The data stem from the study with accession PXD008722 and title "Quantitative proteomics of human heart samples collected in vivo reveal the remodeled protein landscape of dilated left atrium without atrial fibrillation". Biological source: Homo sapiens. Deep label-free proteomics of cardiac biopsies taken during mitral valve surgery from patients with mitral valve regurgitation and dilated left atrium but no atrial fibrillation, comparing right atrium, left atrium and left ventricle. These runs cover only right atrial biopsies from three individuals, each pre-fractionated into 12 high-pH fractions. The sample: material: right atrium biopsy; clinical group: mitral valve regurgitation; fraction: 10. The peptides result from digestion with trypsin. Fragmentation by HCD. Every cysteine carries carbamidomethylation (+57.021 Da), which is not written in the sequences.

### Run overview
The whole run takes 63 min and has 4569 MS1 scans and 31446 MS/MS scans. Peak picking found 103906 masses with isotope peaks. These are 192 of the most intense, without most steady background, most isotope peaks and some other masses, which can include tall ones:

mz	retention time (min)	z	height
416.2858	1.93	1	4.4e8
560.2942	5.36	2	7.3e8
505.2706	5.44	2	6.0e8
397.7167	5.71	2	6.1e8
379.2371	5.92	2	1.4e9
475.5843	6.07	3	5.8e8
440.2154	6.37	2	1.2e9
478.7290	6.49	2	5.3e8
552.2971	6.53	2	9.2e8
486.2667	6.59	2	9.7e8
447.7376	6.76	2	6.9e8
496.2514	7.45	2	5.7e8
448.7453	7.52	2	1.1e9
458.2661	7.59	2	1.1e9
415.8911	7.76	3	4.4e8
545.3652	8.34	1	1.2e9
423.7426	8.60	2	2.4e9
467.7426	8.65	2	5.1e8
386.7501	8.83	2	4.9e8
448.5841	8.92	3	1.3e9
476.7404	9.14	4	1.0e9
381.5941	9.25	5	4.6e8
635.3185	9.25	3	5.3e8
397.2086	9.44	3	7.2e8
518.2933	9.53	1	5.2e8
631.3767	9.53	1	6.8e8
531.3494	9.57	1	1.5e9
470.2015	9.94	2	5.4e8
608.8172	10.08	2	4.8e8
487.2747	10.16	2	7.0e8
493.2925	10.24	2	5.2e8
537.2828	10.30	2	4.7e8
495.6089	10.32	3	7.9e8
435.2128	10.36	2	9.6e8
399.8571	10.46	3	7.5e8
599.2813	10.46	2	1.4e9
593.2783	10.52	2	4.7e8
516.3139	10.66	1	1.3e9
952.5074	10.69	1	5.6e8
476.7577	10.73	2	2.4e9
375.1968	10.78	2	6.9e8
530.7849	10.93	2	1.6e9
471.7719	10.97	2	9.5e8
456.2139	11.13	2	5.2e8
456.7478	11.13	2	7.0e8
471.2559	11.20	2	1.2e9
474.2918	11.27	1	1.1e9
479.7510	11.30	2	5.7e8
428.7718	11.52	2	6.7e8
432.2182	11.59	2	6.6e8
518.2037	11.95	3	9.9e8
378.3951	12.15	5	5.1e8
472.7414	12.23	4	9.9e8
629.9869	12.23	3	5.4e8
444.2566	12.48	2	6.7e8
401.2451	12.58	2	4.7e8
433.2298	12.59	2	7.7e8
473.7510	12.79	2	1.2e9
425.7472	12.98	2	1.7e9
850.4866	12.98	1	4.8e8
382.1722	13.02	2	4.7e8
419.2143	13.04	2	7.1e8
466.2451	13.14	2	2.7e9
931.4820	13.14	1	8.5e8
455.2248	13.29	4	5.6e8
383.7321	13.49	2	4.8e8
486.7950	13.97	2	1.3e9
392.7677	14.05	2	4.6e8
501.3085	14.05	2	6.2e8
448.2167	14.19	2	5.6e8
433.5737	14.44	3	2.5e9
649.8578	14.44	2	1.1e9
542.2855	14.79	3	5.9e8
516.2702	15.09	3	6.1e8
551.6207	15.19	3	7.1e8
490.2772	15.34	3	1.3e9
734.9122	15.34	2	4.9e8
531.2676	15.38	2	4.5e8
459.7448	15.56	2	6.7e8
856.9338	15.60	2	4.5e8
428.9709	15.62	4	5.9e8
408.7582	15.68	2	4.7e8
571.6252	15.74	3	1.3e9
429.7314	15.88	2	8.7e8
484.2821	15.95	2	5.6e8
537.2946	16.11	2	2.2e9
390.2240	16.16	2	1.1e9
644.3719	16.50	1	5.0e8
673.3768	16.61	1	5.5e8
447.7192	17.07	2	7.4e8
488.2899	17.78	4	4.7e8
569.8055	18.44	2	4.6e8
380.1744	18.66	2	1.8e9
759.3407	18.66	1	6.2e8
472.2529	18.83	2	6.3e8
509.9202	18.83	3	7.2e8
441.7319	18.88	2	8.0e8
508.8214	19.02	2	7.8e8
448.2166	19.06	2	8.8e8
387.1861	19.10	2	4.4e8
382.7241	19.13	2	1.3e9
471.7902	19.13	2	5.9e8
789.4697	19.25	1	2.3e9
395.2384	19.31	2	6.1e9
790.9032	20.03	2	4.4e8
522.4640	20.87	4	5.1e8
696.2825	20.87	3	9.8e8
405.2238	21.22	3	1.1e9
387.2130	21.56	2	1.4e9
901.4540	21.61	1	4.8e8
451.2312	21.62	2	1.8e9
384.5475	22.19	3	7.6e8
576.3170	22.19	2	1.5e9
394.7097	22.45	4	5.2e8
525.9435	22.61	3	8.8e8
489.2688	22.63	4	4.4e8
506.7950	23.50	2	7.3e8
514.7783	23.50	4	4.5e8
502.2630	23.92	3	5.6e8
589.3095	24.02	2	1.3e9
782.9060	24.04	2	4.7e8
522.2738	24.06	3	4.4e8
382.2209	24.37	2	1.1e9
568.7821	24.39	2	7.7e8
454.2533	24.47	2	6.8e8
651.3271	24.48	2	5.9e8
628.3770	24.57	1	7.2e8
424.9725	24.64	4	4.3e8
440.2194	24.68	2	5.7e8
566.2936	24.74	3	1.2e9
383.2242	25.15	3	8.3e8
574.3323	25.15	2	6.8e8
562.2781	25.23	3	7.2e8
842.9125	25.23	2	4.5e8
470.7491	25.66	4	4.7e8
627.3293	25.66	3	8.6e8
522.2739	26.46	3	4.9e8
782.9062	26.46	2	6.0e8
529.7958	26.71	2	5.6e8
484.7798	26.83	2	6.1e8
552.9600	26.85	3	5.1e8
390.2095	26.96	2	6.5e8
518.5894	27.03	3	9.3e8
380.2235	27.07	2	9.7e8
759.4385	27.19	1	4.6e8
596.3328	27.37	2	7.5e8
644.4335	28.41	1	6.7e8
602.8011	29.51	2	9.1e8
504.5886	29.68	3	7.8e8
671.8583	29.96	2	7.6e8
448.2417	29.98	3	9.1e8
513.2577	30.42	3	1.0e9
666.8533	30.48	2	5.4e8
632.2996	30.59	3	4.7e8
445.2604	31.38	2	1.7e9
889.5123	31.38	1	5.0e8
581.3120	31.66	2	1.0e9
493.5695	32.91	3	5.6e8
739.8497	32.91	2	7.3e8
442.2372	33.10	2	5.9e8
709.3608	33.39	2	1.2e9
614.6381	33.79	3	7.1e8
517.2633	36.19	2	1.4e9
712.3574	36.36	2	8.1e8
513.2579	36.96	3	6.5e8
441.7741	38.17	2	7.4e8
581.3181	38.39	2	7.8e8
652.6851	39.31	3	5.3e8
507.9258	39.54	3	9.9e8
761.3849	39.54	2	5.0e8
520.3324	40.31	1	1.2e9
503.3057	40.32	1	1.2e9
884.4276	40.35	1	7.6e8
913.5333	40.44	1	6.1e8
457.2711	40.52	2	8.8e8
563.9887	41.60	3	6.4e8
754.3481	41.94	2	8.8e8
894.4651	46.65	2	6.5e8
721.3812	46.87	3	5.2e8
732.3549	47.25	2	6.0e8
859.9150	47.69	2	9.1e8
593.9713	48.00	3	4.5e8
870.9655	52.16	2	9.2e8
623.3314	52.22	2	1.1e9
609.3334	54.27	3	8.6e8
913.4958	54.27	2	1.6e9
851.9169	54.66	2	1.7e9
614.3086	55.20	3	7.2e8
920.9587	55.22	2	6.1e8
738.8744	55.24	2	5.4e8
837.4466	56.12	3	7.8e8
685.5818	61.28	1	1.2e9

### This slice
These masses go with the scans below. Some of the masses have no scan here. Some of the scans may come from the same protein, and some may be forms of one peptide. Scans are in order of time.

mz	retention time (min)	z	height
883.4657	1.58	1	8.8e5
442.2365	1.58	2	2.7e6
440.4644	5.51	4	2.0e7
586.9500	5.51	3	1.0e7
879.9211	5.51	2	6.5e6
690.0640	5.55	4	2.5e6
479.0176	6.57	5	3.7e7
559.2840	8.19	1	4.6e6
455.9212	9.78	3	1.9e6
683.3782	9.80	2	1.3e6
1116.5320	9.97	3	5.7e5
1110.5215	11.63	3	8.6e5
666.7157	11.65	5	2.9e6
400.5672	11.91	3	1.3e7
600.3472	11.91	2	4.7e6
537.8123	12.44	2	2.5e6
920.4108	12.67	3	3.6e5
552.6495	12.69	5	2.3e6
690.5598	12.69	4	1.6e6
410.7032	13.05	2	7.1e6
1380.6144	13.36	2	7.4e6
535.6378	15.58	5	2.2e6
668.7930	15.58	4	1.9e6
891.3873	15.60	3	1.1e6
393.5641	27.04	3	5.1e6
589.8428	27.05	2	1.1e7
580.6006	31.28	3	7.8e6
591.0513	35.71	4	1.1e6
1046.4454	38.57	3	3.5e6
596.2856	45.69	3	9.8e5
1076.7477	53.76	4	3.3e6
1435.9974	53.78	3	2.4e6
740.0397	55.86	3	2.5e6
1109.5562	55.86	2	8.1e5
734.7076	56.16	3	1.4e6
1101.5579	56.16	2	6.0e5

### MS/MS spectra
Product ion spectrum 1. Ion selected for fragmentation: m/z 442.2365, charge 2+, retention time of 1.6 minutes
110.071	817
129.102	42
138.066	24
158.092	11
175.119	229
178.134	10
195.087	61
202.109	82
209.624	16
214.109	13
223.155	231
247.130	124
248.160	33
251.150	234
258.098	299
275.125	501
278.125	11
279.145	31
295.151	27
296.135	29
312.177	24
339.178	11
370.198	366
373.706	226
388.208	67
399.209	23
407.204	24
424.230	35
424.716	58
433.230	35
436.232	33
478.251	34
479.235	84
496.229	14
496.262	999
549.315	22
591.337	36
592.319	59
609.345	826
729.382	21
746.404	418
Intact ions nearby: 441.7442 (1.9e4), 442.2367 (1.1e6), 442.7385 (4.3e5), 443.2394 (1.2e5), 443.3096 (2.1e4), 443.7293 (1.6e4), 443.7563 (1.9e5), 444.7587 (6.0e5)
Ions assigned:
496.26 → y4
609.35 → y5
110.07 → imm. H
275.13 → b2
746.40 → y6
370.20 → b3-18
251.15 → internal-HL
223.16 → internal-HL-28
175.12 → y1
373.71 → y6(2+)
247.13 → a2
479.24 → y4-17
388.21 → b3
592.32 → y5-17
591.34 → y5-18
433.23 → precursor-18(2+)
478.25 → y4-18
295.15 → y2-17
312.18 → y2
399.21 → y3
729.38 → y6-17
158.09 → y1-17
Peptide call: HHLPSHR (99%)
Protein: Sarcoplasmic reticulum histidine-rich calcium-binding protein (HRC, P23327)

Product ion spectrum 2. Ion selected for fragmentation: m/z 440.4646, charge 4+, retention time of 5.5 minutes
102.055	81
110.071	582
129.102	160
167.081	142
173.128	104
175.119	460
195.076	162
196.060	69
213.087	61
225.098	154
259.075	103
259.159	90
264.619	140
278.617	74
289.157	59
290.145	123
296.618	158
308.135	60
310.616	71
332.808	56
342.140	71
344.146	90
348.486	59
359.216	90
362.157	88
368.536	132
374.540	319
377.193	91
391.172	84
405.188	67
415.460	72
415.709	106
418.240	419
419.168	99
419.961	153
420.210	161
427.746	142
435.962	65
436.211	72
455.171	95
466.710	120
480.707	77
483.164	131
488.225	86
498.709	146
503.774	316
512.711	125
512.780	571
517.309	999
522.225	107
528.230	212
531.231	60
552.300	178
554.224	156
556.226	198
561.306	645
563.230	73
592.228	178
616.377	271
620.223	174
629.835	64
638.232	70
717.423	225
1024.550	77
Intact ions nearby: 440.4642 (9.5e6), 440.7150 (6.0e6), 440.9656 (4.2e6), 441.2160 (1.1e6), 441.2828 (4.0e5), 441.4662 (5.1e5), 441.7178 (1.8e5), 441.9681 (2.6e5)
Ions assigned:
517.31 → y4
561.31 → y10(2+)
110.07 → imm. H
512.78 → y9(2+)
175.12 → y1
418.24 → y3
374.54 → y10(3+)
503.77 → y9-18(2+)
616.38 → y5
717.42 → y6
552.30 → y10-18(2+)
620.22 → b5-18
225.10 → internal-SH
427.75 → y7(2+)
483.16 → b4-18
512.71 → b9-18(2+)
290.15 → y2
259.08 → b2-18
359.22 → y6(2+)
344.15 → internal-SHH-18
259.16 → y4(2+)
362.16 → internal-SHH
102.06 → a1
1024.55 → y9
563.23 → b10-18(2+)
436.21 → precursor-17(4+)
310.62 → b5-18(2+)
638.23 → b5
405.19 → internal-HPP[+15.9949]G
435.96 → precursor-18(4+)
629.84 → y11(2+)
213.09 → b2-64
308.14 → internal-P[+15.9949]GH
Peptide call: EM[+15.9949]SHHPP[+15.9949]GHTVVKDR (70%)
Protein: Sarcoplasmic reticulum histidine-rich calcium-binding protein (HRC, P23327), if the peptide is right

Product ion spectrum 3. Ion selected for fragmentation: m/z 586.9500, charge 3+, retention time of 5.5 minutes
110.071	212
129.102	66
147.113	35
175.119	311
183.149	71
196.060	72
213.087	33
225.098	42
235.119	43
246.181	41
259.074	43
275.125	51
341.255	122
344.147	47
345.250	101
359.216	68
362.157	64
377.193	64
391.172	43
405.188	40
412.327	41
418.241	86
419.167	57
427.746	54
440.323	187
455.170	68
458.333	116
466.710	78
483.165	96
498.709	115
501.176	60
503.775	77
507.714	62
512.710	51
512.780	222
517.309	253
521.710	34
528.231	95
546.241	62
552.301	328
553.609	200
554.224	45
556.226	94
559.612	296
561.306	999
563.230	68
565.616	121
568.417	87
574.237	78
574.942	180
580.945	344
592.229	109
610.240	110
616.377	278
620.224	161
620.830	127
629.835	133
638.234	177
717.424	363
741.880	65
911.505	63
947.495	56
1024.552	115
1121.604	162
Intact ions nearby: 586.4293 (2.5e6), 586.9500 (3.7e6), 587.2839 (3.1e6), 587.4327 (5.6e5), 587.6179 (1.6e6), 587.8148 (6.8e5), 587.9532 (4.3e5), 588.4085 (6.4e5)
Ions assigned:
561.31 → y10(2+)
717.42 → y6
580.95 → precursor-18(3+)
552.30 → y10-18(2+)
175.12 → y1
616.38 → y5
517.31 → y4
512.78 → y9(2+)
110.07 → imm. H
638.23 → b5
1121.60 → y10
620.22 → b5-18
629.84 → y11(2+)
620.83 → y11-18(2+)
565.62 → precursor-64(3+)
1024.55 → y9
610.24 → a5
483.17 → b4-18
418.24 → y3
574.24 → b5-64
503.78 → y9-18(2+)
563.23 → b10-18(2+)
359.22 → y6(2+)
741.88 → y13(2+)
362.16 → internal-SHH
911.51 → y8
501.18 → b4
427.75 → y7(2+)
275.13 → internal-HH
512.71 → b9-18(2+)
344.15 → internal-SHH-18
235.12 → internal-HP
259.07 → b2-18
225.10 → internal-SH
405.19 → internal-HPP[+15.9949]G
521.71 → b9(2+)
213.09 → b2-64
Peptide call: EM[+15.9949]SHHPP[+15.9949]GHTVVKDR (90%)
Protein: Sarcoplasmic reticulum histidine-rich calcium-binding protein (HRC, P23327)

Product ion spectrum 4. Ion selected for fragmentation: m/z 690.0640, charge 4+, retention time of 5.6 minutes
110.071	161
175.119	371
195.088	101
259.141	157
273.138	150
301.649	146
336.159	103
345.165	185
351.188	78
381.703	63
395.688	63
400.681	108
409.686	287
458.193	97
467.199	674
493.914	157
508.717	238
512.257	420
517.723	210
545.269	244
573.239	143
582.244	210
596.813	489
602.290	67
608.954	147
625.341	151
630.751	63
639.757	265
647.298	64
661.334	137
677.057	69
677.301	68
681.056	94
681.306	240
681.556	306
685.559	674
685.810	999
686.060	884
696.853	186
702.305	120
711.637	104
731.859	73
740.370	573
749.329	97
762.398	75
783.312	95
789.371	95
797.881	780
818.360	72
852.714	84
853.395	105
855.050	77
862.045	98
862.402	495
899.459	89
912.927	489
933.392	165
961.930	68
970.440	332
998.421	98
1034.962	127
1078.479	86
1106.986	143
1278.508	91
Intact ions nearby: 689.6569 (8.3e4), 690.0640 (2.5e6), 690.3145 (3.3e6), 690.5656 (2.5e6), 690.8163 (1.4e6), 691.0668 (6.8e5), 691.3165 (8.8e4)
Ions assigned:
685.81 → precursor-17(4+)
686.06 → precursor-17(4+) iso1
797.88 → y13(2+)
685.56 → precursor-18(4+)
467.20 → b9(2+)
740.37 → y12(2+)
862.40 → y14(2+)
596.81 → y9(2+)
912.93 → y15(2+)
512.26 → y4
175.12 → y1
970.44 → y16(2+)
409.69 → b8(2+)
639.76 → b12(2+)
545.27 → b5
508.72 → b10-18(2+)
517.72 → b10(2+)
582.24 → b11(2+)
696.85 → y11(2+)
345.17 → b7(2+)
933.39 → b9
110.07 → imm. H
493.91 → y12(3+)
625.34 → y5
273.14 → b5(2+)
608.95 → y15(3+)
301.65 → b6(2+)
573.24 → b11-18(2+)
1106.99 → y19(2+)
661.33 → y10(2+)
1034.96 → y17(2+)
400.68 → b8-18(2+)
853.40 → y14-18(2+)
711.64 → b19(3+)
336.16 → b7-18(2+)
195.09 → b2
998.42 → b18(2+)
458.19 → b9-18(2+)
749.33 → b20(3+)
789.37 → y13-17(2+)
783.31 → b15(2+)
1278.51 → b12
899.46 → y7
1078.48 → y18(2+)
351.19 → b3
855.05 → y22(3+)
762.40 → y6
731.86 → y12-17(2+)
818.36 → b8
961.93 → y16-17(2+)
602.29 → b6
647.30 → y16(3+)
381.70 → y6(2+)
630.75 → b12-18(2+)
Peptide call: GHRGHGSEDTEDSAEHRHHLP[+15.9949]SHR (55%); or GHRGHGSEDTEDSAEHRHHLPSH[+15.9949]R (20%)
Localization is not certain.
Protein: Sarcoplasmic reticulum histidine-rich calcium-binding protein (HRC, P23327), if the peptide is right

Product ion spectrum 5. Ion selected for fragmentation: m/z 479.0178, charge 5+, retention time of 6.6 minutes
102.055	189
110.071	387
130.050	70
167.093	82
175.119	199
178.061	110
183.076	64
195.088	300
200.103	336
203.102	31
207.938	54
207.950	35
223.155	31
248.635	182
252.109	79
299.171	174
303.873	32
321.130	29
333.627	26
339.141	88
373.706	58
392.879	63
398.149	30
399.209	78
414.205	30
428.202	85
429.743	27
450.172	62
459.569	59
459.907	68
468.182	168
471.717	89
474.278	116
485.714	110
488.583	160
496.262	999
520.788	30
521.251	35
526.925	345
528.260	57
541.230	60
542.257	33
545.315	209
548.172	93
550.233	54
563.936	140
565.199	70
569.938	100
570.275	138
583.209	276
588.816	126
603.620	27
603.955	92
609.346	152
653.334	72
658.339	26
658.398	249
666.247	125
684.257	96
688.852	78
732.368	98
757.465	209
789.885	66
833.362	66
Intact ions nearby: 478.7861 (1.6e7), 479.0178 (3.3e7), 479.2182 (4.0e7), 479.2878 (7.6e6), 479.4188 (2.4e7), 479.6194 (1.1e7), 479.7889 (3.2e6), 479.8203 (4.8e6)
Against scan 1, this peptide measures about 1507.59 Da heavier. Recurring here: scan 1's y1, y3, y4, y5 and y6(2+).
Ions assigned:
496.26 → y4
110.07 → imm. H
526.93 → y13(3+)
195.09 → b2
583.21 → b6
175.12 → y1
102.06 → imm. E
248.64 → y4(2+)
468.18 → b5
488.58 → y12(3+)
609.35 → y5
570.28 → y14(3+) iso1
588.82 → y9(2+)
666.25 → b7-18
569.94 → y14(3+)
732.37 → y12(2+)
684.26 → b7
339.14 → b4
167.09 → a2
252.11 → b3
399.21 → y3
688.85 → y11(2+)
653.33 → y10(2+)
565.20 → b6-18
459.91 → y11(3+) iso1
789.89 → y13(2+)
392.88 → y9(3+)
450.17 → b5-18
459.57 → y11(3+)
373.71 → y6(2+)
398.15 → b8-18(2+)
321.13 → b4-18
603.62 → y15(3+)
333.63 → b7-18(2+)
Peptide call: GHGSEDTEDSAEHRHHLPSHR (99%)
Protein: Sarcoplasmic reticulum histidine-rich calcium-binding protein (HRC, P23327)

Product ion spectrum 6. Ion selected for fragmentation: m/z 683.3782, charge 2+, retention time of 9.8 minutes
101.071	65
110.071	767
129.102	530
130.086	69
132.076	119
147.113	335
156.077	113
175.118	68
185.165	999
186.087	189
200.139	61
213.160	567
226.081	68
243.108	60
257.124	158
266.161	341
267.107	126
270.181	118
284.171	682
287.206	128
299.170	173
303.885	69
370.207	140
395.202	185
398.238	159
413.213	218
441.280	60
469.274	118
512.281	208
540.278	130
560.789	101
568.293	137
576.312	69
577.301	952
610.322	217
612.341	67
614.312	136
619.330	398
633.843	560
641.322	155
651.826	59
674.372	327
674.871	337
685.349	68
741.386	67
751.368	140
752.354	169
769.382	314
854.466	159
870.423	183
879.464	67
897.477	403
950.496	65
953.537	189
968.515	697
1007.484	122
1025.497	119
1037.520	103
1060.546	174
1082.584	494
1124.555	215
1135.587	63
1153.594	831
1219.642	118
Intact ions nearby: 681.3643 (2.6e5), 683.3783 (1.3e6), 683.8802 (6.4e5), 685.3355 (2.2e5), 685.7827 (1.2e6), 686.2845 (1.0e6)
Ions assigned:
185.17 → a2
577.30 → y10(2+)
1153.59 → y10
110.07 → imm. H
968.52 → y8
284.17 → y2
213.16 → b2
633.84 → y11(2+)
129.10 → y1-18
1082.58 → b10
897.48 → y7
266.16 → y2-18
674.87 → precursor-18(2+) iso1
147.11 → y1
674.37 → precursor-18(2+)
769.38 → y6
413.21 → y3
610.32 → b11(2+)
512.28 → y4
953.54 → b9
186.09 → internal-GQ
395.20 → y3-18
299.17 → internal-LGQ
752.35 → y6-17
854.47 → b8
398.24 → b4
257.12 → internal-GQA
641.32 → y5
370.21 → internal-LGQA
751.37 → y6-18
568.29 → y10-18(2+)
540.28 → y9-17(2+)
267.11 → internal-EH
469.27 → b5
1219.64 → b11
270.18 → b3
130.09 → y1-17
879.46 → y7-18
101.07 → imm. Q
950.50 → y8-18
1135.59 → y10-18
200.14 → internal-AK
441.28 → a5
Peptide call: VLGQAKQEVEHK (99%)
Protein: Myosin-11 (MYH11, P35749)

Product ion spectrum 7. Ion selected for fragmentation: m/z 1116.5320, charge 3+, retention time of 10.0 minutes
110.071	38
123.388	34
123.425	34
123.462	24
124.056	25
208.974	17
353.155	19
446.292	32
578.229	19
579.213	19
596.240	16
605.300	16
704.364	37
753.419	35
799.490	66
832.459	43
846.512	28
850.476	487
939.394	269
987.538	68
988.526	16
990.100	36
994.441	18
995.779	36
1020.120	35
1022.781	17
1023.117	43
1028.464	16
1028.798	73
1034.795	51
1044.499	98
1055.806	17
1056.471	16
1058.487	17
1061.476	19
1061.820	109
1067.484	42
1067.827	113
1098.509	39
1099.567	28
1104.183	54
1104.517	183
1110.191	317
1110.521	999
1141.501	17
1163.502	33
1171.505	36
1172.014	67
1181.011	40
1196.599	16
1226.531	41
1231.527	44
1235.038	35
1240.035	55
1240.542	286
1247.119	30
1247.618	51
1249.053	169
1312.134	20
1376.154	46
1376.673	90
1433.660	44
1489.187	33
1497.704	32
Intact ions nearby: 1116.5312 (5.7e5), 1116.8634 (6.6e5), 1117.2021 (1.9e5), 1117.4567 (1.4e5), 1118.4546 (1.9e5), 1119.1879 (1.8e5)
Ions assigned:
1110.52 → precursor-17(3+)
850.48 → y8
1110.19 → precursor-18(3+)
1240.54 → b22-17(2+)
1249.05 → b22(2+)
1044.50 → y28(3+)
987.54 → y9
1172.01 → b21-17(2+)
1240.04 → b22-18(2+)
1247.62 → y23(2+) iso1
1376.15 → y25(2+)
1433.66 → y26(2+)
832.46 → y8-18
110.07 → imm. H
1171.51 → b21-18(2+)
753.42 → y7
1489.19 → y27-17(2+)
446.29 → y4
1497.70 → y27(2+)
1247.12 → y23(2+)
1099.57 → y20(2+)
579.21 → b5-17
353.16 → b3
578.23 → b5-18
994.44 → b18-17(2+)
605.30 → internal-PP[+15.9949]GHTV
596.24 → b5
1196.60 → y22(2+)
Peptide call: QSHQDEETGHGQRGSIKEMSHHPP[+15.9949]GHTVVK with an M+1 precursor (85%)
Protein: Sarcoplasmic reticulum histidine-rich calcium-binding protein (HRC, P23327)

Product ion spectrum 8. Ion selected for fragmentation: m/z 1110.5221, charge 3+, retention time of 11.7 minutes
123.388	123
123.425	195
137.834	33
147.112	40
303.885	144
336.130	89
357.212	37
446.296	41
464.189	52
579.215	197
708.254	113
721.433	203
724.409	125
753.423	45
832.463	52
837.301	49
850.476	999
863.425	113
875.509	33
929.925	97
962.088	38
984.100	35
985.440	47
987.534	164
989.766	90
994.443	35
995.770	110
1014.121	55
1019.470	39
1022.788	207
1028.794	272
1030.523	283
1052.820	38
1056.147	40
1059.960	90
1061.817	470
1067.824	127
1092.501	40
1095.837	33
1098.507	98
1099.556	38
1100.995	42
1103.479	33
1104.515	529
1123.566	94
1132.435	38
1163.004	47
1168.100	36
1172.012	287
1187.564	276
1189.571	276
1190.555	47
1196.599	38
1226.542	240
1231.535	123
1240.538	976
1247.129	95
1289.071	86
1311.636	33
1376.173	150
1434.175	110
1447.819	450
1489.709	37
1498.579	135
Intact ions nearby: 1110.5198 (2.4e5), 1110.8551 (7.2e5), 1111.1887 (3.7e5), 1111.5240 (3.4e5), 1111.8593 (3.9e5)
Ions assigned:
850.48 → y8
1240.54 → b22(2+)
1104.52 → precursor-18(3+)
1172.01 → b21(2+)
579.22 → b5
987.53 → y9
1376.17 → y25(2+)
1231.54 → b22-18(2+)
708.25 → b6
929.93 → b17(2+)
1247.13 → y23(2+)
1059.96 → b19(2+)
336.13 → b3
1289.07 → b23(2+)
832.46 → y8-18
464.19 → b4
837.30 → b7
1163.00 → b21-18(2+)
985.44 → b18-18(2+)
753.42 → y7
446.30 → y4
147.11 → y1
1099.56 → y20(2+)
1132.44 → b10
1196.60 → y22(2+)
1168.10 → y21(2+)
994.44 → b18(2+)
1311.64 → y24(2+)
1103.48 → b20(2+)
Peptide call: [-17.0265]-QSHQDEETGHGQRGSIKEMSHHPP[+15.9949]GHTVVK (85%); or [-17.0265]-QSHQDEETGHGQRGSIKEMSHHPPGH[+15.9949]TVVK (15%)
Localization is not certain.
Protein: Sarcoplasmic reticulum histidine-rich calcium-binding protein (HRC, P23327)

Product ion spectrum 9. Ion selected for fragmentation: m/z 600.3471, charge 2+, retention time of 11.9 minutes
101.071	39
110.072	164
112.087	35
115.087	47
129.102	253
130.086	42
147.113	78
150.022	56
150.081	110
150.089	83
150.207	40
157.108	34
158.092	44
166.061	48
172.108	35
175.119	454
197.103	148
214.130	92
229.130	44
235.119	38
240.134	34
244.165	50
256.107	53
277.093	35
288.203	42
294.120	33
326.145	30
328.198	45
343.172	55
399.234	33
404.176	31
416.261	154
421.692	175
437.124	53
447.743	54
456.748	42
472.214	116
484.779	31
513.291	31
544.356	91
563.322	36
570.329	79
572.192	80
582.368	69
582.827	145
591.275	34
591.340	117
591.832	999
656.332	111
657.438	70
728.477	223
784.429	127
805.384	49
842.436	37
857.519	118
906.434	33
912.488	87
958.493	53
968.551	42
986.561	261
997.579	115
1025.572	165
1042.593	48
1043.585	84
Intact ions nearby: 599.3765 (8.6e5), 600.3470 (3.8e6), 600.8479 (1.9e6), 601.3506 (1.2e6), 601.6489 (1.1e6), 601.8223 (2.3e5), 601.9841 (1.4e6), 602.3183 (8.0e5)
Ions assigned:
591.83 → precursor-17(2+)
175.12 → y1
986.56 → y8
728.48 → y6
1025.57 → b9
416.26 → y3
197.10 → b2-17
784.43 → b7
857.52 → y7
591.34 → precursor-18(2+)
472.21 → b4
997.58 → a9
656.33 → b6
214.13 → b2
544.36 → y4
912.49 → b8
657.44 → y5
343.17 → b3
447.74 → b8-18(2+)
158.09 → y1-17
456.75 → b8(2+)
968.55 → y8-18
288.20 → y2
101.07 → imm. Q
563.32 → y9-17(2+)
112.09 → imm. R-17
157.11 → y1-18
399.23 → y3-17
513.29 → b9(2+)
484.78 → y8-18(2+)
326.15 → b3-17
Peptide call: GREEAIKQLR (99%)
Protein: Myosin-11 (MYH11, P35749)

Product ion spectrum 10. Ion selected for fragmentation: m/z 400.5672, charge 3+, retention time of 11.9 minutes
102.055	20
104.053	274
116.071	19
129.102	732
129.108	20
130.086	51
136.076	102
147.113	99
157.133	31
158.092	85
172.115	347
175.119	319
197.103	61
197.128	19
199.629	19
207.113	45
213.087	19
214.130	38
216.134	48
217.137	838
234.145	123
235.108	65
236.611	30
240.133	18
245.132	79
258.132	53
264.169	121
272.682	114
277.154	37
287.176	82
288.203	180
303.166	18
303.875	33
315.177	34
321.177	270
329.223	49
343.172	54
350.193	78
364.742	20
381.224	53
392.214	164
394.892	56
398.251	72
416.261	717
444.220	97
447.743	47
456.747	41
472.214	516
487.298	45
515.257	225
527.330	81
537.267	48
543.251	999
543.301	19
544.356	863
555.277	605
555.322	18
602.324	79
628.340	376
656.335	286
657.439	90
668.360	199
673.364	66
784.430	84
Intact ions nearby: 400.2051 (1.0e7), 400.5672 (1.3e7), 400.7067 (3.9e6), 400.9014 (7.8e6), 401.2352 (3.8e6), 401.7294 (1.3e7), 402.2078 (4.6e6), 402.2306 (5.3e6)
Same neutral mass as scan 9, in a different charge state and at about the same time. Recurring here: scan 9's b6, b7, b8(2+), y1, y2, y3, y4 and y5.
Ions assigned:
543.25 → b5
544.36 → y4
416.26 → y3
472.21 → b4
628.34 → a6
175.12 → y1
656.34 → b6
515.26 → a5
288.20 → y2
264.17 → y4-17(2+)
272.68 → y4(2+)
444.22 → a4
657.44 → y5
158.09 → y1-17
784.43 → b7
527.33 → y4-17
398.25 → y3-18
197.10 → b2-17
394.89 → precursor-17(3+)
343.17 → b3
329.22 → y5(2+)
447.74 → b8-18(2+)
456.75 → b8(2+)
214.13 → b2
315.18 → a3
236.61 → b4(2+)
364.74 → y6(2+)
102.06 → imm. E
Peptide call: GREEAIKQLR (99%)
Protein: Myosin-11 (MYH11, P35749)
Probably mixed in: MIYASSK/2 at m/z 400.21, with y1 147.11, y2 234.15, b2 245.13, y3 321.18, y4 392.21, y5 555.28, y6 668.36

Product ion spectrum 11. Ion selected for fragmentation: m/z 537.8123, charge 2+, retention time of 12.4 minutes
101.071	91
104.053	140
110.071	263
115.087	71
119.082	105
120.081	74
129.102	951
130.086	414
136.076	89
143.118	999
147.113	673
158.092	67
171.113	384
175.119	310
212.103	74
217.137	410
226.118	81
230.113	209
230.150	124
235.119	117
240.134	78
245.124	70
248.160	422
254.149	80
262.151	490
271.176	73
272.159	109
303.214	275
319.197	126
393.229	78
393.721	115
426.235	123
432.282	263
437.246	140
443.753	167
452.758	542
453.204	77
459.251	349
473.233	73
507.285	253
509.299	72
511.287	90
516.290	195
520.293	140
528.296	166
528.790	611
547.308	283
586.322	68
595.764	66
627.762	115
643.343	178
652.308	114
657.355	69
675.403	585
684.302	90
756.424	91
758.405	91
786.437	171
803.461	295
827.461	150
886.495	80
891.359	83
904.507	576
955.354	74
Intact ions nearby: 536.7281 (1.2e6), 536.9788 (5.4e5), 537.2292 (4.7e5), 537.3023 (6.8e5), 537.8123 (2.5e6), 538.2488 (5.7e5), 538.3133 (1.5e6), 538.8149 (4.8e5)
Ions assigned:
143.12 → a2
129.10 → y1-18
147.11 → y1
675.40 → y6
904.51 → y8
452.76 → y8(2+)
248.16 → y2
130.09 → y1-17
171.11 → b2
803.46 → y7
547.31 → y5
432.28 → y4
230.11 → internal-TQ
643.34 → b6
786.44 → y7-17
443.75 → y8-18(2+)
827.46 → b8
319.20 → y3
230.15 → y2-18
393.72 → y7-17(2+)
272.16 → b3
756.42 → b7
101.07 → imm. Q
511.29 → b5-17
254.15 → b3-18
886.50 → y8-18
393.23 → y7-18(2+)
212.10 → internal-TQ-18
473.23 → internal-TQKD
509.30 → y9(2+)
Peptide call: GLTQKDLATK (99%)
Protein: Endothelial differentiation-related factor 1 (EDF1, O60869)

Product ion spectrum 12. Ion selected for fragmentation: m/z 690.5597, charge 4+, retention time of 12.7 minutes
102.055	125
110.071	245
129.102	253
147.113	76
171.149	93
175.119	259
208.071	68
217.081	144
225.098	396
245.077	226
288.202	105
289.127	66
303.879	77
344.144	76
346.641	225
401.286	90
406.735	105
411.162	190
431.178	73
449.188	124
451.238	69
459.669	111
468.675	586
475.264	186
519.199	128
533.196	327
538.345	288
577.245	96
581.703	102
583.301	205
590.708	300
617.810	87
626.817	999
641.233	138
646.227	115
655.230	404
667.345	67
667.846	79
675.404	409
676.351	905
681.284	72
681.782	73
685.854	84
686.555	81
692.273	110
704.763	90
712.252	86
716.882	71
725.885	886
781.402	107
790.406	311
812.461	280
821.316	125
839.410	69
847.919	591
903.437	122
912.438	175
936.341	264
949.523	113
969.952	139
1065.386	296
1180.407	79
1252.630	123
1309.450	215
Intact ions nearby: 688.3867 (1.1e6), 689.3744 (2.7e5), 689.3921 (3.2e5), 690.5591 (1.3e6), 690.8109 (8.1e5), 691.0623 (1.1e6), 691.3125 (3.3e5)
Ions assigned:
626.82 → y10(2+)
676.35 → y11(2+)
725.89 → y12(2+)
847.92 → y14(2+)
468.68 → b8(2+)
675.40 → y5
655.23 → b11(2+)
225.10 → b2
533.20 → b9(2+)
790.41 → y13(2+)
590.71 → b10(2+)
1065.39 → b9
538.35 → y4
812.46 → y6
936.34 → b8
175.12 → y1
110.07 → imm. H
245.08 → internal-DE
346.64 → b6(2+)
1309.45 → b11
583.30 → y9(2+)
411.16 → b7(2+)
475.26 → y7(2+)
912.44 → y15(2+)
217.08 → internal-SE
969.95 → y16(2+)
821.32 → b7
102.06 → imm. E
449.19 → b4
1252.63 → y10
903.44 → y15-18(2+)
646.23 → b11-18(2+)
949.52 → y7
459.67 → b8-18(2+)
692.27 → b6
781.40 → y13-18(2+)
406.74 → y6(2+)
288.20 → y2
581.70 → b10-18(2+)
577.25 → b5
704.76 → b12(2+)
401.29 → y3
617.81 → y10-18(2+)
1180.41 → b10
667.85 → y11-18(2+) iso1
344.14 → internal-DEV
431.18 → b4-18
716.88 → y12-18(2+)
839.41 → y14-17(2+)
451.24 → y11(3+)
667.35 → y11-18(2+)
289.13 → b5(2+)
Peptide call: SHSHQDEDEDEVVSSEHHHHILR (99%)
Protein: Sarcoplasmic reticulum histidine-rich calcium-binding protein (HRC, P23327)

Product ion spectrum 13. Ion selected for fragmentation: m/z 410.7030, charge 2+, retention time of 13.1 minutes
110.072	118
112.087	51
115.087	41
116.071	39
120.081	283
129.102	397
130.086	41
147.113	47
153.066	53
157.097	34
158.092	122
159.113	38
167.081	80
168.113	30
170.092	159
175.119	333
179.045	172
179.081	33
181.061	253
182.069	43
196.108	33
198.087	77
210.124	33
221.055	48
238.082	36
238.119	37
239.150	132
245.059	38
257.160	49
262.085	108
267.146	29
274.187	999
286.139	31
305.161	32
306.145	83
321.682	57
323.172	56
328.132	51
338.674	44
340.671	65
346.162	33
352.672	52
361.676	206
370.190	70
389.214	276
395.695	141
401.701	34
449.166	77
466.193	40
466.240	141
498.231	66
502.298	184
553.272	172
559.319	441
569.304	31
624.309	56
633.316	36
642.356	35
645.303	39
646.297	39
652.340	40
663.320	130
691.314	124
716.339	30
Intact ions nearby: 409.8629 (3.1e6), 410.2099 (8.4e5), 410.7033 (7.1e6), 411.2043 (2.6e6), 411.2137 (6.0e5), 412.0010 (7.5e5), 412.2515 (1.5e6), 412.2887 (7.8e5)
Ions assigned:
274.19 → y2
559.32 → y5
175.12 → y1
389.21 → y3
502.30 → y4
158.09 → y1-17
262.09 → b2
198.09 → b2-64
112.09 → imm. R-17
257.16 → y2-17
245.06 → b2-17
642.36 → y6-64
401.70 → precursor-18(2+)
286.14 → internal-GID
Peptide call: NM[+15.9949]GIDVR (99%)
Protein: Protein arginine methyltransferase NDUFAF7, mitochondrial (NDUFAF7, Q7L592)

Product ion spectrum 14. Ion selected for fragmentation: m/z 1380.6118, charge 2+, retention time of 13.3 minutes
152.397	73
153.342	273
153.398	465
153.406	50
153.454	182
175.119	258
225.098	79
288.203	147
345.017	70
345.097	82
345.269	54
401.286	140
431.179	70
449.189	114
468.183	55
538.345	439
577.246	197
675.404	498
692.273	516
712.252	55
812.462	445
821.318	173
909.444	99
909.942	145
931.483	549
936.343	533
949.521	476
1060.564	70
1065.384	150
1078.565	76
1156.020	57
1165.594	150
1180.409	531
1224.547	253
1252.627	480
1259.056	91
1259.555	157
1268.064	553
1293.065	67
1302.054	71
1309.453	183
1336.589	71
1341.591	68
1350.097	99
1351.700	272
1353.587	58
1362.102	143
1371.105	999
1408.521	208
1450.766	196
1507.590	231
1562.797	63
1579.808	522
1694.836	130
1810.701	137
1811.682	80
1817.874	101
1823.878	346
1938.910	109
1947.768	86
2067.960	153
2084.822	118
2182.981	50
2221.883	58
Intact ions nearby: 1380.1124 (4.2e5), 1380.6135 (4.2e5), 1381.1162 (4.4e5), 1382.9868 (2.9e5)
Ions assigned:
1371.11 → precursor-18(2+)
1268.06 → y21(2+)
936.34 → b8
1180.41 → b10
1579.81 → y13
692.27 → b6
675.40 → y5
1252.63 → y10
949.52 → y7
812.46 → y6
538.35 → y4
1823.88 → y15
1351.70 → y11
175.12 → y1
1224.55 → y20(2+)
1507.59 → b13
1408.52 → b12
577.25 → b5
1450.77 → y12
1309.45 → b11
821.32 → b7
1259.56 → y21-17(2+)
2067.96 → y17
1165.59 → y9
1065.38 → b9
288.20 → y2
401.29 → y3
1810.70 → b16
1694.84 → y14
2084.82 → b18
449.19 → b4
1938.91 → y16
1259.06 → y21-18(2+)
1947.77 → b17
225.10 → b2
1078.57 → y8
1336.59 → y22(2+)
431.18 → b4-18
1293.07 → b22(2+)
2221.88 → b19
1156.02 → y19(2+)
468.18 → internal-SHQD
2182.98 → y18
Peptide call: SHSHQDEDEDEVVSSEHHHHILR with an M+1 precursor (99%)
Protein: Sarcoplasmic reticulum histidine-rich calcium-binding protein (HRC, P23327)

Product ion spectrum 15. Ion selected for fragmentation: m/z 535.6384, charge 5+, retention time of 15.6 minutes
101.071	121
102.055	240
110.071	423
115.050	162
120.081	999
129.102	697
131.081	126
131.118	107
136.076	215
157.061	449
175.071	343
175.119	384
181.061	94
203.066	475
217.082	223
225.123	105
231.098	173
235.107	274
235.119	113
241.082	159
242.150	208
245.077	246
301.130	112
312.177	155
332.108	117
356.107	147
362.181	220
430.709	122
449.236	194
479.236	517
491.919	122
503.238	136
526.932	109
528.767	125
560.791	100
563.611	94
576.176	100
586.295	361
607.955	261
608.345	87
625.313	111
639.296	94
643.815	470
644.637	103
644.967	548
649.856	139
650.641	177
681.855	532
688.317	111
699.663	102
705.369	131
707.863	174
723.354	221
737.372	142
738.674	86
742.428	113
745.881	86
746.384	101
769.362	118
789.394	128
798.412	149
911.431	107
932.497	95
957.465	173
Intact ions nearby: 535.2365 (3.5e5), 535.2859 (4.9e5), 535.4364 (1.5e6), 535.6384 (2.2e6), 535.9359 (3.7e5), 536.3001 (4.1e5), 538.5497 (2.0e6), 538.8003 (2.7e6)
Ions assigned:
120.08 → imm. F
479.24 → y7(2+)
203.07 → b2
643.82 → y10(2+)
110.07 → imm. H
175.12 → y1
586.30 → y4
175.07 → a2
607.96 → y14(3+)
245.08 → internal-DE
102.06 → imm. E
217.08 → internal-DE-28
723.35 → y5
362.18 → y5(2+)
136.08 → imm. Y
449.24 → y3
650.64 → y15(3+)
707.86 → y11(2+)
957.47 → y7
231.10 → internal-TE
312.18 → y2
789.39 → y12(2+)
528.77 → y8(2+)
430.71 → y6(2+)
101.07 → imm. Q
332.11 → b3
235.12 → internal-PH
911.43 → y14(2+)
225.12 → y3(2+)
699.66 → y16(3+)
576.18 → b5
Peptide call: SDEEDFQDEYKTEVPHHHHHR with an M+2 precursor (99%)
Protein: Sarcoplasmic reticulum histidine-rich calcium-binding protein (HRC, P23327)

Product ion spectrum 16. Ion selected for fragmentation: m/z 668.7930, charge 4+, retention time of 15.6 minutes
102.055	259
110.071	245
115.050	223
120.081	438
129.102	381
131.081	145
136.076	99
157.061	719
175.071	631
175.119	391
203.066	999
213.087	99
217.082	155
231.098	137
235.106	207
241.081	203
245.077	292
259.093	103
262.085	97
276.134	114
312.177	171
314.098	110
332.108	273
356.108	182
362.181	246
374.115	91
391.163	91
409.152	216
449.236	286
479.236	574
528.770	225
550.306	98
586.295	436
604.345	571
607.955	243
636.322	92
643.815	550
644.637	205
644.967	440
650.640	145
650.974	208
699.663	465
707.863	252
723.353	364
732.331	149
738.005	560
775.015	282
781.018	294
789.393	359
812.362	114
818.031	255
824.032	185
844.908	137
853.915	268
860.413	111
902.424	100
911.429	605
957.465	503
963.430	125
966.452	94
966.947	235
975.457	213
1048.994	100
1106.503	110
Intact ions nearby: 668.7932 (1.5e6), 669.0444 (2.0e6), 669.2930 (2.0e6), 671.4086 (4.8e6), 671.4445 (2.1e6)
Ions assigned:
203.07 → b2
175.07 → a2
911.43 → y14(2+)
479.24 → y7(2+)
738.01 → y17(3+)
643.82 → y10(2+)
957.47 → y7
699.66 → y16(3+)
120.08 → imm. F
586.30 → y4
175.12 → y1
723.35 → y5
789.39 → y12(2+)
781.02 → y18(3+)
245.08 → internal-DE
449.24 → y3
332.11 → b3
853.92 → y13(2+)
102.06 → imm. E
707.86 → y11(2+)
362.18 → y5(2+)
110.07 → imm. H
607.96 → y14(3+)
966.95 → y15-17(2+)
528.77 → y8(2+)
975.46 → y15(2+)
650.97 → y15(3+) iso1
241.08 → internal-EE-18
824.03 → y19(3+)
312.18 → y2
217.08 → internal-DE-28
650.64 → y15(3+)
231.10 → internal-TE
844.91 → y13-18(2+)
276.13 → internal-FQ
860.41 → y6
1106.50 → y17(2+)
314.10 → b3-18
259.09 → internal-EE
1048.99 → y16(2+)
902.42 → y14-18(2+)
213.09 → internal-TE-18
136.08 → imm. Y
966.45 → y15-18(2+)
391.16 → internal-DFQ
Peptide call: SDEEDFQDEYKTEVPHHHHHR (99%)
Protein: Sarcoplasmic reticulum histidine-rich calcium-binding protein (HRC, P23327)

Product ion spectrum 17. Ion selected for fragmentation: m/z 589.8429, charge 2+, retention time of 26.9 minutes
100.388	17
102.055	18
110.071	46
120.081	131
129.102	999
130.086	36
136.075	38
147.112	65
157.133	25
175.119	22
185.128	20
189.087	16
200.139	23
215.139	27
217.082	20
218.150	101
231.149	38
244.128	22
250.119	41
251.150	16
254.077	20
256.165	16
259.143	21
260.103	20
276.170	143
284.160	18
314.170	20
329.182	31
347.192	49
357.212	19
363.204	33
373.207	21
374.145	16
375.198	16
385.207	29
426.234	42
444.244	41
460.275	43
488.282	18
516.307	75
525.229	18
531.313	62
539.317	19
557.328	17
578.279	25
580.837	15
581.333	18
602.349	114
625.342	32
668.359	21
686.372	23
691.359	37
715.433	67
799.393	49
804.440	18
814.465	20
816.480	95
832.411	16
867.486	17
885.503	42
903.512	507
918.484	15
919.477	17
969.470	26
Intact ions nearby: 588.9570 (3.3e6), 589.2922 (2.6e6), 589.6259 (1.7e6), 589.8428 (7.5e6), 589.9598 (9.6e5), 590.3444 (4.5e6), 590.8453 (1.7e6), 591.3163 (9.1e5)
Ions assigned:
129.10 → y1-18
903.51 → y9
276.17 → b2
120.08 → imm. F
602.35 → y6
218.15 → y2
816.48 → y8
516.31 → y10(2+)
715.43 → y7
147.11 → y1
531.31 → y5
347.19 → y3
460.28 → y4
885.50 → y9-18
130.09 → y1-17
363.20 → b3
329.18 → y3-18
385.21 → internal-AALE
215.14 → internal-TI
157.13 → internal-IA-28
200.14 → y2-18
373.21 → internal-STIA
259.14 → b2-17
314.17 → internal-ALE
185.13 → internal-IA
357.21 → internal-TIAA
102.06 → imm. E
581.33 → precursor-17(2+)
189.09 → internal-ST
256.17 → internal-IAA
580.84 → precursor-18(2+)
Peptide call: FKSTIAALEAK (99%)
Protein: Myosin-11 (MYH11, P35749)

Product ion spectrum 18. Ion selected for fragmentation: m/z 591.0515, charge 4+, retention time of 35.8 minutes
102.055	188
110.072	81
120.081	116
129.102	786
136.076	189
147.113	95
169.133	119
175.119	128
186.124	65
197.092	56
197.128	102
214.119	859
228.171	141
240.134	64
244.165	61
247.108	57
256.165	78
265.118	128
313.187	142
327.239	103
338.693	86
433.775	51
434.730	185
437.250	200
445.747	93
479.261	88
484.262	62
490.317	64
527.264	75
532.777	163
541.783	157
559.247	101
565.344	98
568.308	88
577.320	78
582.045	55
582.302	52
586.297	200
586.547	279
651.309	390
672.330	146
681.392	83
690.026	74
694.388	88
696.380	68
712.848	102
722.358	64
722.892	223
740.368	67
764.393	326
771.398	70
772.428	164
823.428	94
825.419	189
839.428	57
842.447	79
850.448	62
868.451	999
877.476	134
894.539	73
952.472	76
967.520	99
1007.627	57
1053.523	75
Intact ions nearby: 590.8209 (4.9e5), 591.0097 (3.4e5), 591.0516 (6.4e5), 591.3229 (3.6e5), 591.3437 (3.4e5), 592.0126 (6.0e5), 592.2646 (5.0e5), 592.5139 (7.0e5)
Ions assigned:
586.55 → precursor-17(4+)
437.25 → y3
586.30 → precursor-18(4+)
136.08 → imm. Y
102.06 → a1
265.12 → a2
175.12 → y1
712.85 → y11(2+)
565.34 → y4
823.43 → y6
694.39 → y5
338.69 → y5-18(2+)
952.47 → y7
527.26 → y8(2+)
1053.52 → y8
690.03 → y16(3+)
740.37 → b5
722.36 → b5-18
Peptide call: EYYRKPVEELTEEEKYVR with an M+1 precursor (99%)
Protein: Small ribosomal subunit protein uS7m (MRPS7, Q9Y2R9)

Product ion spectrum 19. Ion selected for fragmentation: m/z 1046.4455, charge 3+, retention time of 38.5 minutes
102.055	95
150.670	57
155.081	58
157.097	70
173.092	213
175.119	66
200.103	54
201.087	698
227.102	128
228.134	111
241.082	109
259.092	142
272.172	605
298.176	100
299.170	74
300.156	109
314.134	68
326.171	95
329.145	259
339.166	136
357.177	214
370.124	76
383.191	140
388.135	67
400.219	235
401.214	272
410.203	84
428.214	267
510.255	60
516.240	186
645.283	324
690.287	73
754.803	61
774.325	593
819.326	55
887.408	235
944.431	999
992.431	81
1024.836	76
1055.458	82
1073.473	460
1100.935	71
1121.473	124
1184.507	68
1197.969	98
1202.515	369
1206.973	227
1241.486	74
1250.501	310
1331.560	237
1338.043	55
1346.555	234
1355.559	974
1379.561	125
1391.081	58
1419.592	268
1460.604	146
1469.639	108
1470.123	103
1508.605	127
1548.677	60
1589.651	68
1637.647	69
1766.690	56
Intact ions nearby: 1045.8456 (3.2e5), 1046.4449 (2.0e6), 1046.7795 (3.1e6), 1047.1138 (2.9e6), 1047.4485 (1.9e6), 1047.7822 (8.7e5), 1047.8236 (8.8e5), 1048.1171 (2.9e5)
Ions assigned:
944.43 → y8
1355.56 → y23(2+)
201.09 → b2
272.17 → y2
774.33 → y6
1073.47 → y9
1202.52 → y10
645.28 → y5
1250.50 → y21(2+)
401.21 → y3
1419.59 → y25(2+)
428.21 → b5
1331.56 → y11
400.22 → a5
887.41 → y7
1346.56 → y23-18(2+)
1206.97 → y20(2+)
357.18 → b4
173.09 → a2
516.24 → y4
1460.60 → y12
259.09 → internal-EE
339.17 → b4-18
227.10 → internal-EP
228.13 → internal-VGA
300.16 → b3
241.08 → internal-EE-18
298.18 → internal-PLS
1197.97 → y20-18(2+)
102.06 → imm. E
410.20 → b5-18
1055.46 → y9-18
370.12 → internal-EEE-18
1241.49 → y21-18(2+)
1100.94 → y18(2+)
157.10 → internal-VG
1184.51 → y10-18
1589.65 → y13
388.14 → internal-EEE
175.12 → y1
1548.68 → b15
510.26 → internal-PLSPD
1391.08 → y24(2+)
Peptide call: AEVGAPLSPDHSEEEEEEEEGLEEDEPR (99%)
Protein: Sarcoplasmic reticulum histidine-rich calcium-binding protein (HRC, P23327)

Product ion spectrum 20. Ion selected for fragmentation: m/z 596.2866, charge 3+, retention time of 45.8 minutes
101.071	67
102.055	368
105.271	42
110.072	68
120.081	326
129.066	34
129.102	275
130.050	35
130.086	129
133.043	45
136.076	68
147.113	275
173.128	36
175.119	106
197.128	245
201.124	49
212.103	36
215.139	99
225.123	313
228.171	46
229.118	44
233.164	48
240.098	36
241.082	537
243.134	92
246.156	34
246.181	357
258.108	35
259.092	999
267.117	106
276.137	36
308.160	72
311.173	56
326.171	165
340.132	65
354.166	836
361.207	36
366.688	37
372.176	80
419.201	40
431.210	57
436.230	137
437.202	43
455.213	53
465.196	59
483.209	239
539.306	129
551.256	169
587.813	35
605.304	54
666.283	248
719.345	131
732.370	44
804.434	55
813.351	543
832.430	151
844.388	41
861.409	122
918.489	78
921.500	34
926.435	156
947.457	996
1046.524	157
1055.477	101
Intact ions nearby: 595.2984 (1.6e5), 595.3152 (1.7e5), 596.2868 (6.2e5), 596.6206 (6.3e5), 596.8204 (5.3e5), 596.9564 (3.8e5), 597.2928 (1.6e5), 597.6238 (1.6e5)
Ions assigned:
813.35 → y6
102.06 → imm. E
120.08 → imm. F
666.28 → y5
551.26 → y4
926.44 → y7
436.23 → y3
861.41 → b7
175.12 → y1
1055.48 → y8
101.07 → imm. Q
431.21 → b7(2+)
455.21 → y7-17(2+)
732.37 → b6
844.39 → b7-17
419.20 → y3-17
366.69 → b6(2+)
276.14 → b2
246.16 → y2
Peptide call: M[+15.9949]KLNTQEIFDDW[+3.9949]AR (90%)
Protein: Cytoplasmic dynein 1 heavy chain 1 (DYNC1H1, Q14204)

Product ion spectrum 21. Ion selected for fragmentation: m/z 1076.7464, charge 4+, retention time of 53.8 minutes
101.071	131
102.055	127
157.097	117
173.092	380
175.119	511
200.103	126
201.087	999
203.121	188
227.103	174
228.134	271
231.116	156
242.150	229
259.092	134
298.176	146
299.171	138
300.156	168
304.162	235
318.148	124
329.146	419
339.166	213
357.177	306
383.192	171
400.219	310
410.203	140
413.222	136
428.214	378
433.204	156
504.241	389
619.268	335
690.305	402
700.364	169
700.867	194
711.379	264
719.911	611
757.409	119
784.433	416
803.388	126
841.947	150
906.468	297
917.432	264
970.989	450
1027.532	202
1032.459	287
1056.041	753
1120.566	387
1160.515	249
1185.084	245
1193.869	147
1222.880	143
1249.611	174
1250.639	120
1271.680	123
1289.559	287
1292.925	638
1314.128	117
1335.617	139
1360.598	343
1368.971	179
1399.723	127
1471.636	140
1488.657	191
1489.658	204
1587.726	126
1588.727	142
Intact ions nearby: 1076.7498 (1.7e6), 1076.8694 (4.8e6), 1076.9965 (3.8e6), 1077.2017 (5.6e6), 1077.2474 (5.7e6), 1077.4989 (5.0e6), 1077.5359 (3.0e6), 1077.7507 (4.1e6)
Compared with scan 19, this peptide measures about 1166.64 Da heavier. The peaks in common include scan 19's b2, b3, b4, b5 and y1.
Ions assigned:
201.09 → b2
1056.04 → y18(2+)
1292.93 → y33(3+)
719.91 → y12(2+)
175.12 → y1
970.99 → y16(2+)
784.43 → y13(2+)
1120.57 → y19(2+)
173.09 → a2
428.21 → b5
400.22 → a5
357.18 → b4
906.47 → y15(2+)
228.13 → internal-VGA
711.38 → y6
1185.08 → y20(2+)
339.17 → b4-18
1027.53 → y17(2+)
227.10 → internal-EP
1249.61 → y21(2+)
300.16 → b3
841.95 → y14(2+)
1193.87 → y30(3+)
298.18 → internal-PLS
1222.88 → y31(3+)
410.20 → b5-18
1335.62 → y35(3+)
259.09 → internal-EE
102.06 → imm. E
1314.13 → y22(2+)
157.10 → internal-VG
Peptide call: AEVGAPLSPDHSEEEEEEEEGLEEDEPRFTIIPNPLDR (99%)
Protein: Sarcoplasmic reticulum histidine-rich calcium-binding protein (HRC, P23327)
Probably mixed in: MVSLLQEKNDLQLQVQAEQDNLADAEER/3 at m/z 1076.54, with b2 231.12, y2 304.16, b3 318.15, y3 433.20, y4 504.24, y5 619.27, y6 690.31, y7 803.39, y8 917.43, y9 1032.46, y10 1160.52, y11 1289.56, y12 1360.60, b12 1399.72, y13 1488.66, y14 1587.73

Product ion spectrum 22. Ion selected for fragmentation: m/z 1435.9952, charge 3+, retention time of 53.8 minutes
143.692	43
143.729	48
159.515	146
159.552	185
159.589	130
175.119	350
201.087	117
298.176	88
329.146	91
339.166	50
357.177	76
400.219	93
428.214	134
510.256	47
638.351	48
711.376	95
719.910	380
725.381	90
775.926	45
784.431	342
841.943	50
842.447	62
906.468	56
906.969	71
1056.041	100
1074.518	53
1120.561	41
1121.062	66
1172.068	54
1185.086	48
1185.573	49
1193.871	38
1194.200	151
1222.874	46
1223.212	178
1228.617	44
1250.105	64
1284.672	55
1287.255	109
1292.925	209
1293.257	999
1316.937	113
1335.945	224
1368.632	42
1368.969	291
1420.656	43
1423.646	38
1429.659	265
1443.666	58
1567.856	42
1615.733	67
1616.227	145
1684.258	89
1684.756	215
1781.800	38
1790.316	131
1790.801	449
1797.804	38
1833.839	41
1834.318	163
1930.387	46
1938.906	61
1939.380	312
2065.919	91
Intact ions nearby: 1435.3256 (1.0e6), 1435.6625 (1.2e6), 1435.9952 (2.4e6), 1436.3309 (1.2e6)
Ions assigned:
719.91 → y12(2+)
175.12 → y1
784.43 → y13(2+)
1368.97 → y36(3+) iso1
1429.66 → precursor-17(3+)
1684.76 → y28(2+) iso1
1616.23 → y27(2+) iso1
428.21 → b5
201.09 → b2
1056.04 → y18(2+)
711.38 → y6
400.22 → a5
725.38 → b8
1684.26 → y28(2+)
298.18 → internal-PLS
357.18 → b4
906.97 → y15(2+) iso1
1615.73 → y27(2+)
1121.06 → y19(2+) iso1
842.45 → y14(2+) iso1
906.47 → y15(2+)
1074.52 → b11
339.17 → b4-18
841.94 → y14(2+)
638.35 → b7
1185.09 → y20(2+)
510.26 → internal-PLSPD
775.93 → y13-17(2+)
1368.63 → y36(3+)
1567.86 → y13
1120.56 → y19(2+)
Peptide call: AEVGAPLSPDHSEEEEEEEEGLEEDEPRFTIIPNPLDR with an M+2 precursor (90%)
Protein: Sarcoplasmic reticulum histidine-rich calcium-binding protein (HRC, P23327)

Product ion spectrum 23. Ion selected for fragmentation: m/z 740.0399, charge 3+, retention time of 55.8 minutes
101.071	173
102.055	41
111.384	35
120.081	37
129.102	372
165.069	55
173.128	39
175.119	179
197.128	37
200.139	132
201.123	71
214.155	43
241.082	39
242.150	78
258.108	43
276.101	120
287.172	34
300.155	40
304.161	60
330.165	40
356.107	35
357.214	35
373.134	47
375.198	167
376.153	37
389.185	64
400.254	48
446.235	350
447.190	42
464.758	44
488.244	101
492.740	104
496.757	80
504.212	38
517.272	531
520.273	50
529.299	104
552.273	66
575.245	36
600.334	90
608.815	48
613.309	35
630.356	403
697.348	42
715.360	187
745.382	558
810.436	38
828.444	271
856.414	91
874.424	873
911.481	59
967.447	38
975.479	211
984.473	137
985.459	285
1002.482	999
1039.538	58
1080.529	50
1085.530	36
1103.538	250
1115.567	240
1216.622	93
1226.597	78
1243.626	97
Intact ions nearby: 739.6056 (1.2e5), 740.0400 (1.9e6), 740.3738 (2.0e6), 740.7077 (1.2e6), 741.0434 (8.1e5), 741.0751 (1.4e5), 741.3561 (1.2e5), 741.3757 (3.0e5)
Ions assigned:
1002.48 → y9
874.42 → y8
745.38 → y7
517.27 → y5
630.36 → y6
446.24 → y4
985.46 → y9-17
828.44 → b8
1103.54 → b10
1115.57 → y10
975.48 → b9
715.36 → b7
175.12 → y1
101.07 → imm. Q
375.20 → y3
984.47 → y9-18
200.14 → b2
276.10 → internal-M[+15.9949]Q
529.30 → b5
492.74 → y9-18(2+)
488.24 → b9(2+)
1243.63 → y11
1216.62 → b11
856.41 → y8-18
600.33 → b6
242.15 → internal-QL
1226.60 → y11-17
201.12 → internal-SL
552.27 → b10(2+)
389.19 → internal-LM[+15.9949]Q
304.16 → y2
911.48 → b9-64
1039.54 → b10-64
608.82 → b11(2+)
400.25 → b4
373.13 → internal-QED
214.16 → internal-QL-28
258.11 → internal-QE
447.19 → internal-ADLM[+15.9949]
697.35 → b7-18
102.06 → imm. E
330.17 → internal-SLE
300.16 → internal-ADL
173.13 → internal-SL-28
504.21 → internal-DLM[+15.9949]Q
810.44 → b8-18
376.15 → internal-DLM[+15.9949]
1085.53 → b10-18
613.31 → y11-18(2+)
287.17 → b3
Peptide call: AKSLEADLM[+15.9949]QLQEDLAAAER (99%)
Protein: Myosin-11 (MYH11, P35749)

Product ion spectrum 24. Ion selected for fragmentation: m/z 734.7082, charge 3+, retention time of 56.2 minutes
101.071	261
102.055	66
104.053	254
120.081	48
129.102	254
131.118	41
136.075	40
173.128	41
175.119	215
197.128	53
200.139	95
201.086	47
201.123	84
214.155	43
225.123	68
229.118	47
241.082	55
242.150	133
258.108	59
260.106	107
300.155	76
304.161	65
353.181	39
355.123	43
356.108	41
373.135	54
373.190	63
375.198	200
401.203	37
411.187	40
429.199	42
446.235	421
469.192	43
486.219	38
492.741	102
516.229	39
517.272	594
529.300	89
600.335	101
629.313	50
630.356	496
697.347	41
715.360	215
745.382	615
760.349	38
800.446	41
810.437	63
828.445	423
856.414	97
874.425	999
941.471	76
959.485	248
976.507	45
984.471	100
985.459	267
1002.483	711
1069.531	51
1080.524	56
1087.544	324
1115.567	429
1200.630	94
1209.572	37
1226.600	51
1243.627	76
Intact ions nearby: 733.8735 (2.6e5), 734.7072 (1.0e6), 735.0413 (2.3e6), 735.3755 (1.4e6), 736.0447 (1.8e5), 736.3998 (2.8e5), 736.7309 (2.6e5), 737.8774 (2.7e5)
Against scan 23, this peptide measures about 16.00 Da lighter. Recurring here: that scan's y4, y5, y6, y7, y8, y9, y10 and y11. Moved by the same mass: that scan's b9 to 959.49, b10 to 1087.54, b11 to 1200.63.
Ions assigned:
874.43 → y8
1002.48 → y9
745.38 → y7
517.27 → y5
630.36 → y6
1115.57 → y10
828.45 → b8
446.24 → y4
1087.54 → b10
985.46 → y9-17
101.07 → imm. Q
104.05 → imm. M
959.49 → b9
175.12 → y1
715.36 → b7
375.20 → y3
242.15 → internal-QL
260.11 → internal-MQ
492.74 → y9-18(2+)
600.34 → b6
984.47 → y9-18
856.41 → y8-18
200.14 → b2
1200.63 → b11
529.30 → b5
201.12 → internal-SL
1243.63 → y11
300.16 → internal-ADL
941.47 → b9-18
102.06 → imm. E
304.16 → y2
810.44 → b8-18
373.19 → internal-LMQ
258.11 → internal-QE
373.14 → internal-QED
1069.53 → b10-18
1226.60 → y11-17
229.12 → internal-DL
201.09 → internal-EA
214.16 → internal-QL-28
355.12 → internal-QED-18
429.20 → y8-17(2+)
800.45 → a8
173.13 → internal-SL-28
697.35 → b7-18
486.22 → internal-LQED
401.20 → internal-SLEA
Peptide call: AKSLEADLMQLQEDLAAAER (99%)
Protein: Myosin-11 (MYH11, P35749)

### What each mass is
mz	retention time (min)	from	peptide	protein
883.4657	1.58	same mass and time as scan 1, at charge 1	HHLPSHR	HRC
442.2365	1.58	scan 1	HHLPSHR	HRC
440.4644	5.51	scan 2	EM[+15.9949]SHHPP[+15.9949]GHTVVKDR (uncertain)	HRC, if the peptide is right
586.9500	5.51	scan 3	EM[+15.9949]SHHPP[+15.9949]GHTVVKDR	HRC
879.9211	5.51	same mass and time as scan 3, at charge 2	EM[+15.9949]SHHPP[+15.9949]GHTVVKDR	HRC
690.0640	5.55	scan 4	GHRGHGSEDTEDSAEHRHHLP[+15.9949]SHR (uncertain)	HRC, if the peptide is right
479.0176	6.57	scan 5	GHGSEDTEDSAEHRHHLPSHR	HRC
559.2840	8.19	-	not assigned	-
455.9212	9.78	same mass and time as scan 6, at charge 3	VLGQAKQEVEHK	MYH11
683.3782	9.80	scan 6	VLGQAKQEVEHK	MYH11
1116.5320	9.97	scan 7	QSHQDEETGHGQRGSIKEMSHHPP[+15.9949]GHTVVK with an M+1 precursor	HRC
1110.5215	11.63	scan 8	[-17.0265]-QSHQDEETGHGQRGSIKEMSHHPP[+15.9949]GHTVVK (site uncertain)	HRC
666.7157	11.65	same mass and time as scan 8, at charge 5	[-17.0265]-QSHQDEETGHGQRGSIKEMSHHPP[+15.9949]GHTVVK (site uncertain)	HRC
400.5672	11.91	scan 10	GREEAIKQLR	MYH11
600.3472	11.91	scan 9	GREEAIKQLR	MYH11
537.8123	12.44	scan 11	GLTQKDLATK	EDF1
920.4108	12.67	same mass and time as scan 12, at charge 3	SHSHQDEDEDEVVSSEHHHHILR	HRC
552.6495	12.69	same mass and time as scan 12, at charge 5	SHSHQDEDEDEVVSSEHHHHILR	HRC
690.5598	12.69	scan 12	SHSHQDEDEDEVVSSEHHHHILR	HRC
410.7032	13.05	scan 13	NM[+15.9949]GIDVR	NDUFAF7
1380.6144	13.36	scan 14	SHSHQDEDEDEVVSSEHHHHILR with an M+1 precursor	HRC
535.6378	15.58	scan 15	SDEEDFQDEYKTEVPHHHHHR with an M+2 precursor	HRC
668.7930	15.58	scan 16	SDEEDFQDEYKTEVPHHHHHR	HRC
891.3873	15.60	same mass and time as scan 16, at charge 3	SDEEDFQDEYKTEVPHHHHHR	HRC
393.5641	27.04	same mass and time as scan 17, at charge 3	FKSTIAALEAK	MYH11
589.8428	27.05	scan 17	FKSTIAALEAK	MYH11
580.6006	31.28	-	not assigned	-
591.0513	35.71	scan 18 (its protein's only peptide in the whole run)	EYYRKPVEELTEEEKYVR with an M+1 precursor	MRPS7 (rests on one peptide)
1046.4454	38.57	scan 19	AEVGAPLSPDHSEEEEEEEEGLEEDEPR	HRC
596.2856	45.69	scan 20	M[+15.9949]KLNTQEIFDDW[+3.9949]AR	DYNC1H1
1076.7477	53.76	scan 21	AEVGAPLSPDHSEEEEEEEEGLEEDEPRFTIIPNPLDR	HRC
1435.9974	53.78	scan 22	AEVGAPLSPDHSEEEEEEEEGLEEDEPRFTIIPNPLDR with an M+2 precursor	HRC
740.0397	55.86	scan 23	AKSLEADLM[+15.9949]QLQEDLAAAER	MYH11
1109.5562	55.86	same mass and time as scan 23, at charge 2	AKSLEADLM[+15.9949]QLQEDLAAAER	MYH11
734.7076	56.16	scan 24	AKSLEADLMQLQEDLAAAER	MYH11
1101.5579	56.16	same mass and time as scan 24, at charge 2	AKSLEADLMQLQEDLAAAER	MYH11

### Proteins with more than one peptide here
- Scans 1, 3, 5, 7, 8, 12, 14, 15, 16, 19, 21 and 22: 8 peptides of Sarcoplasmic reticulum histidine-rich calcium-binding protein (HRC, P23327). These scans cover residues 136-179, 401-421, 443-474 and 556-593 of its 699 residues. Scans 2 and 4 may belong here too.
- Scans 6, 9, 10, 17, 23 and 24: 4 peptides of Myosin-11 (MYH11, P35749). These scans cover residues 1242-1253, 1639-1648, 1682-1701 and 1812-1822 of its 1972 residues.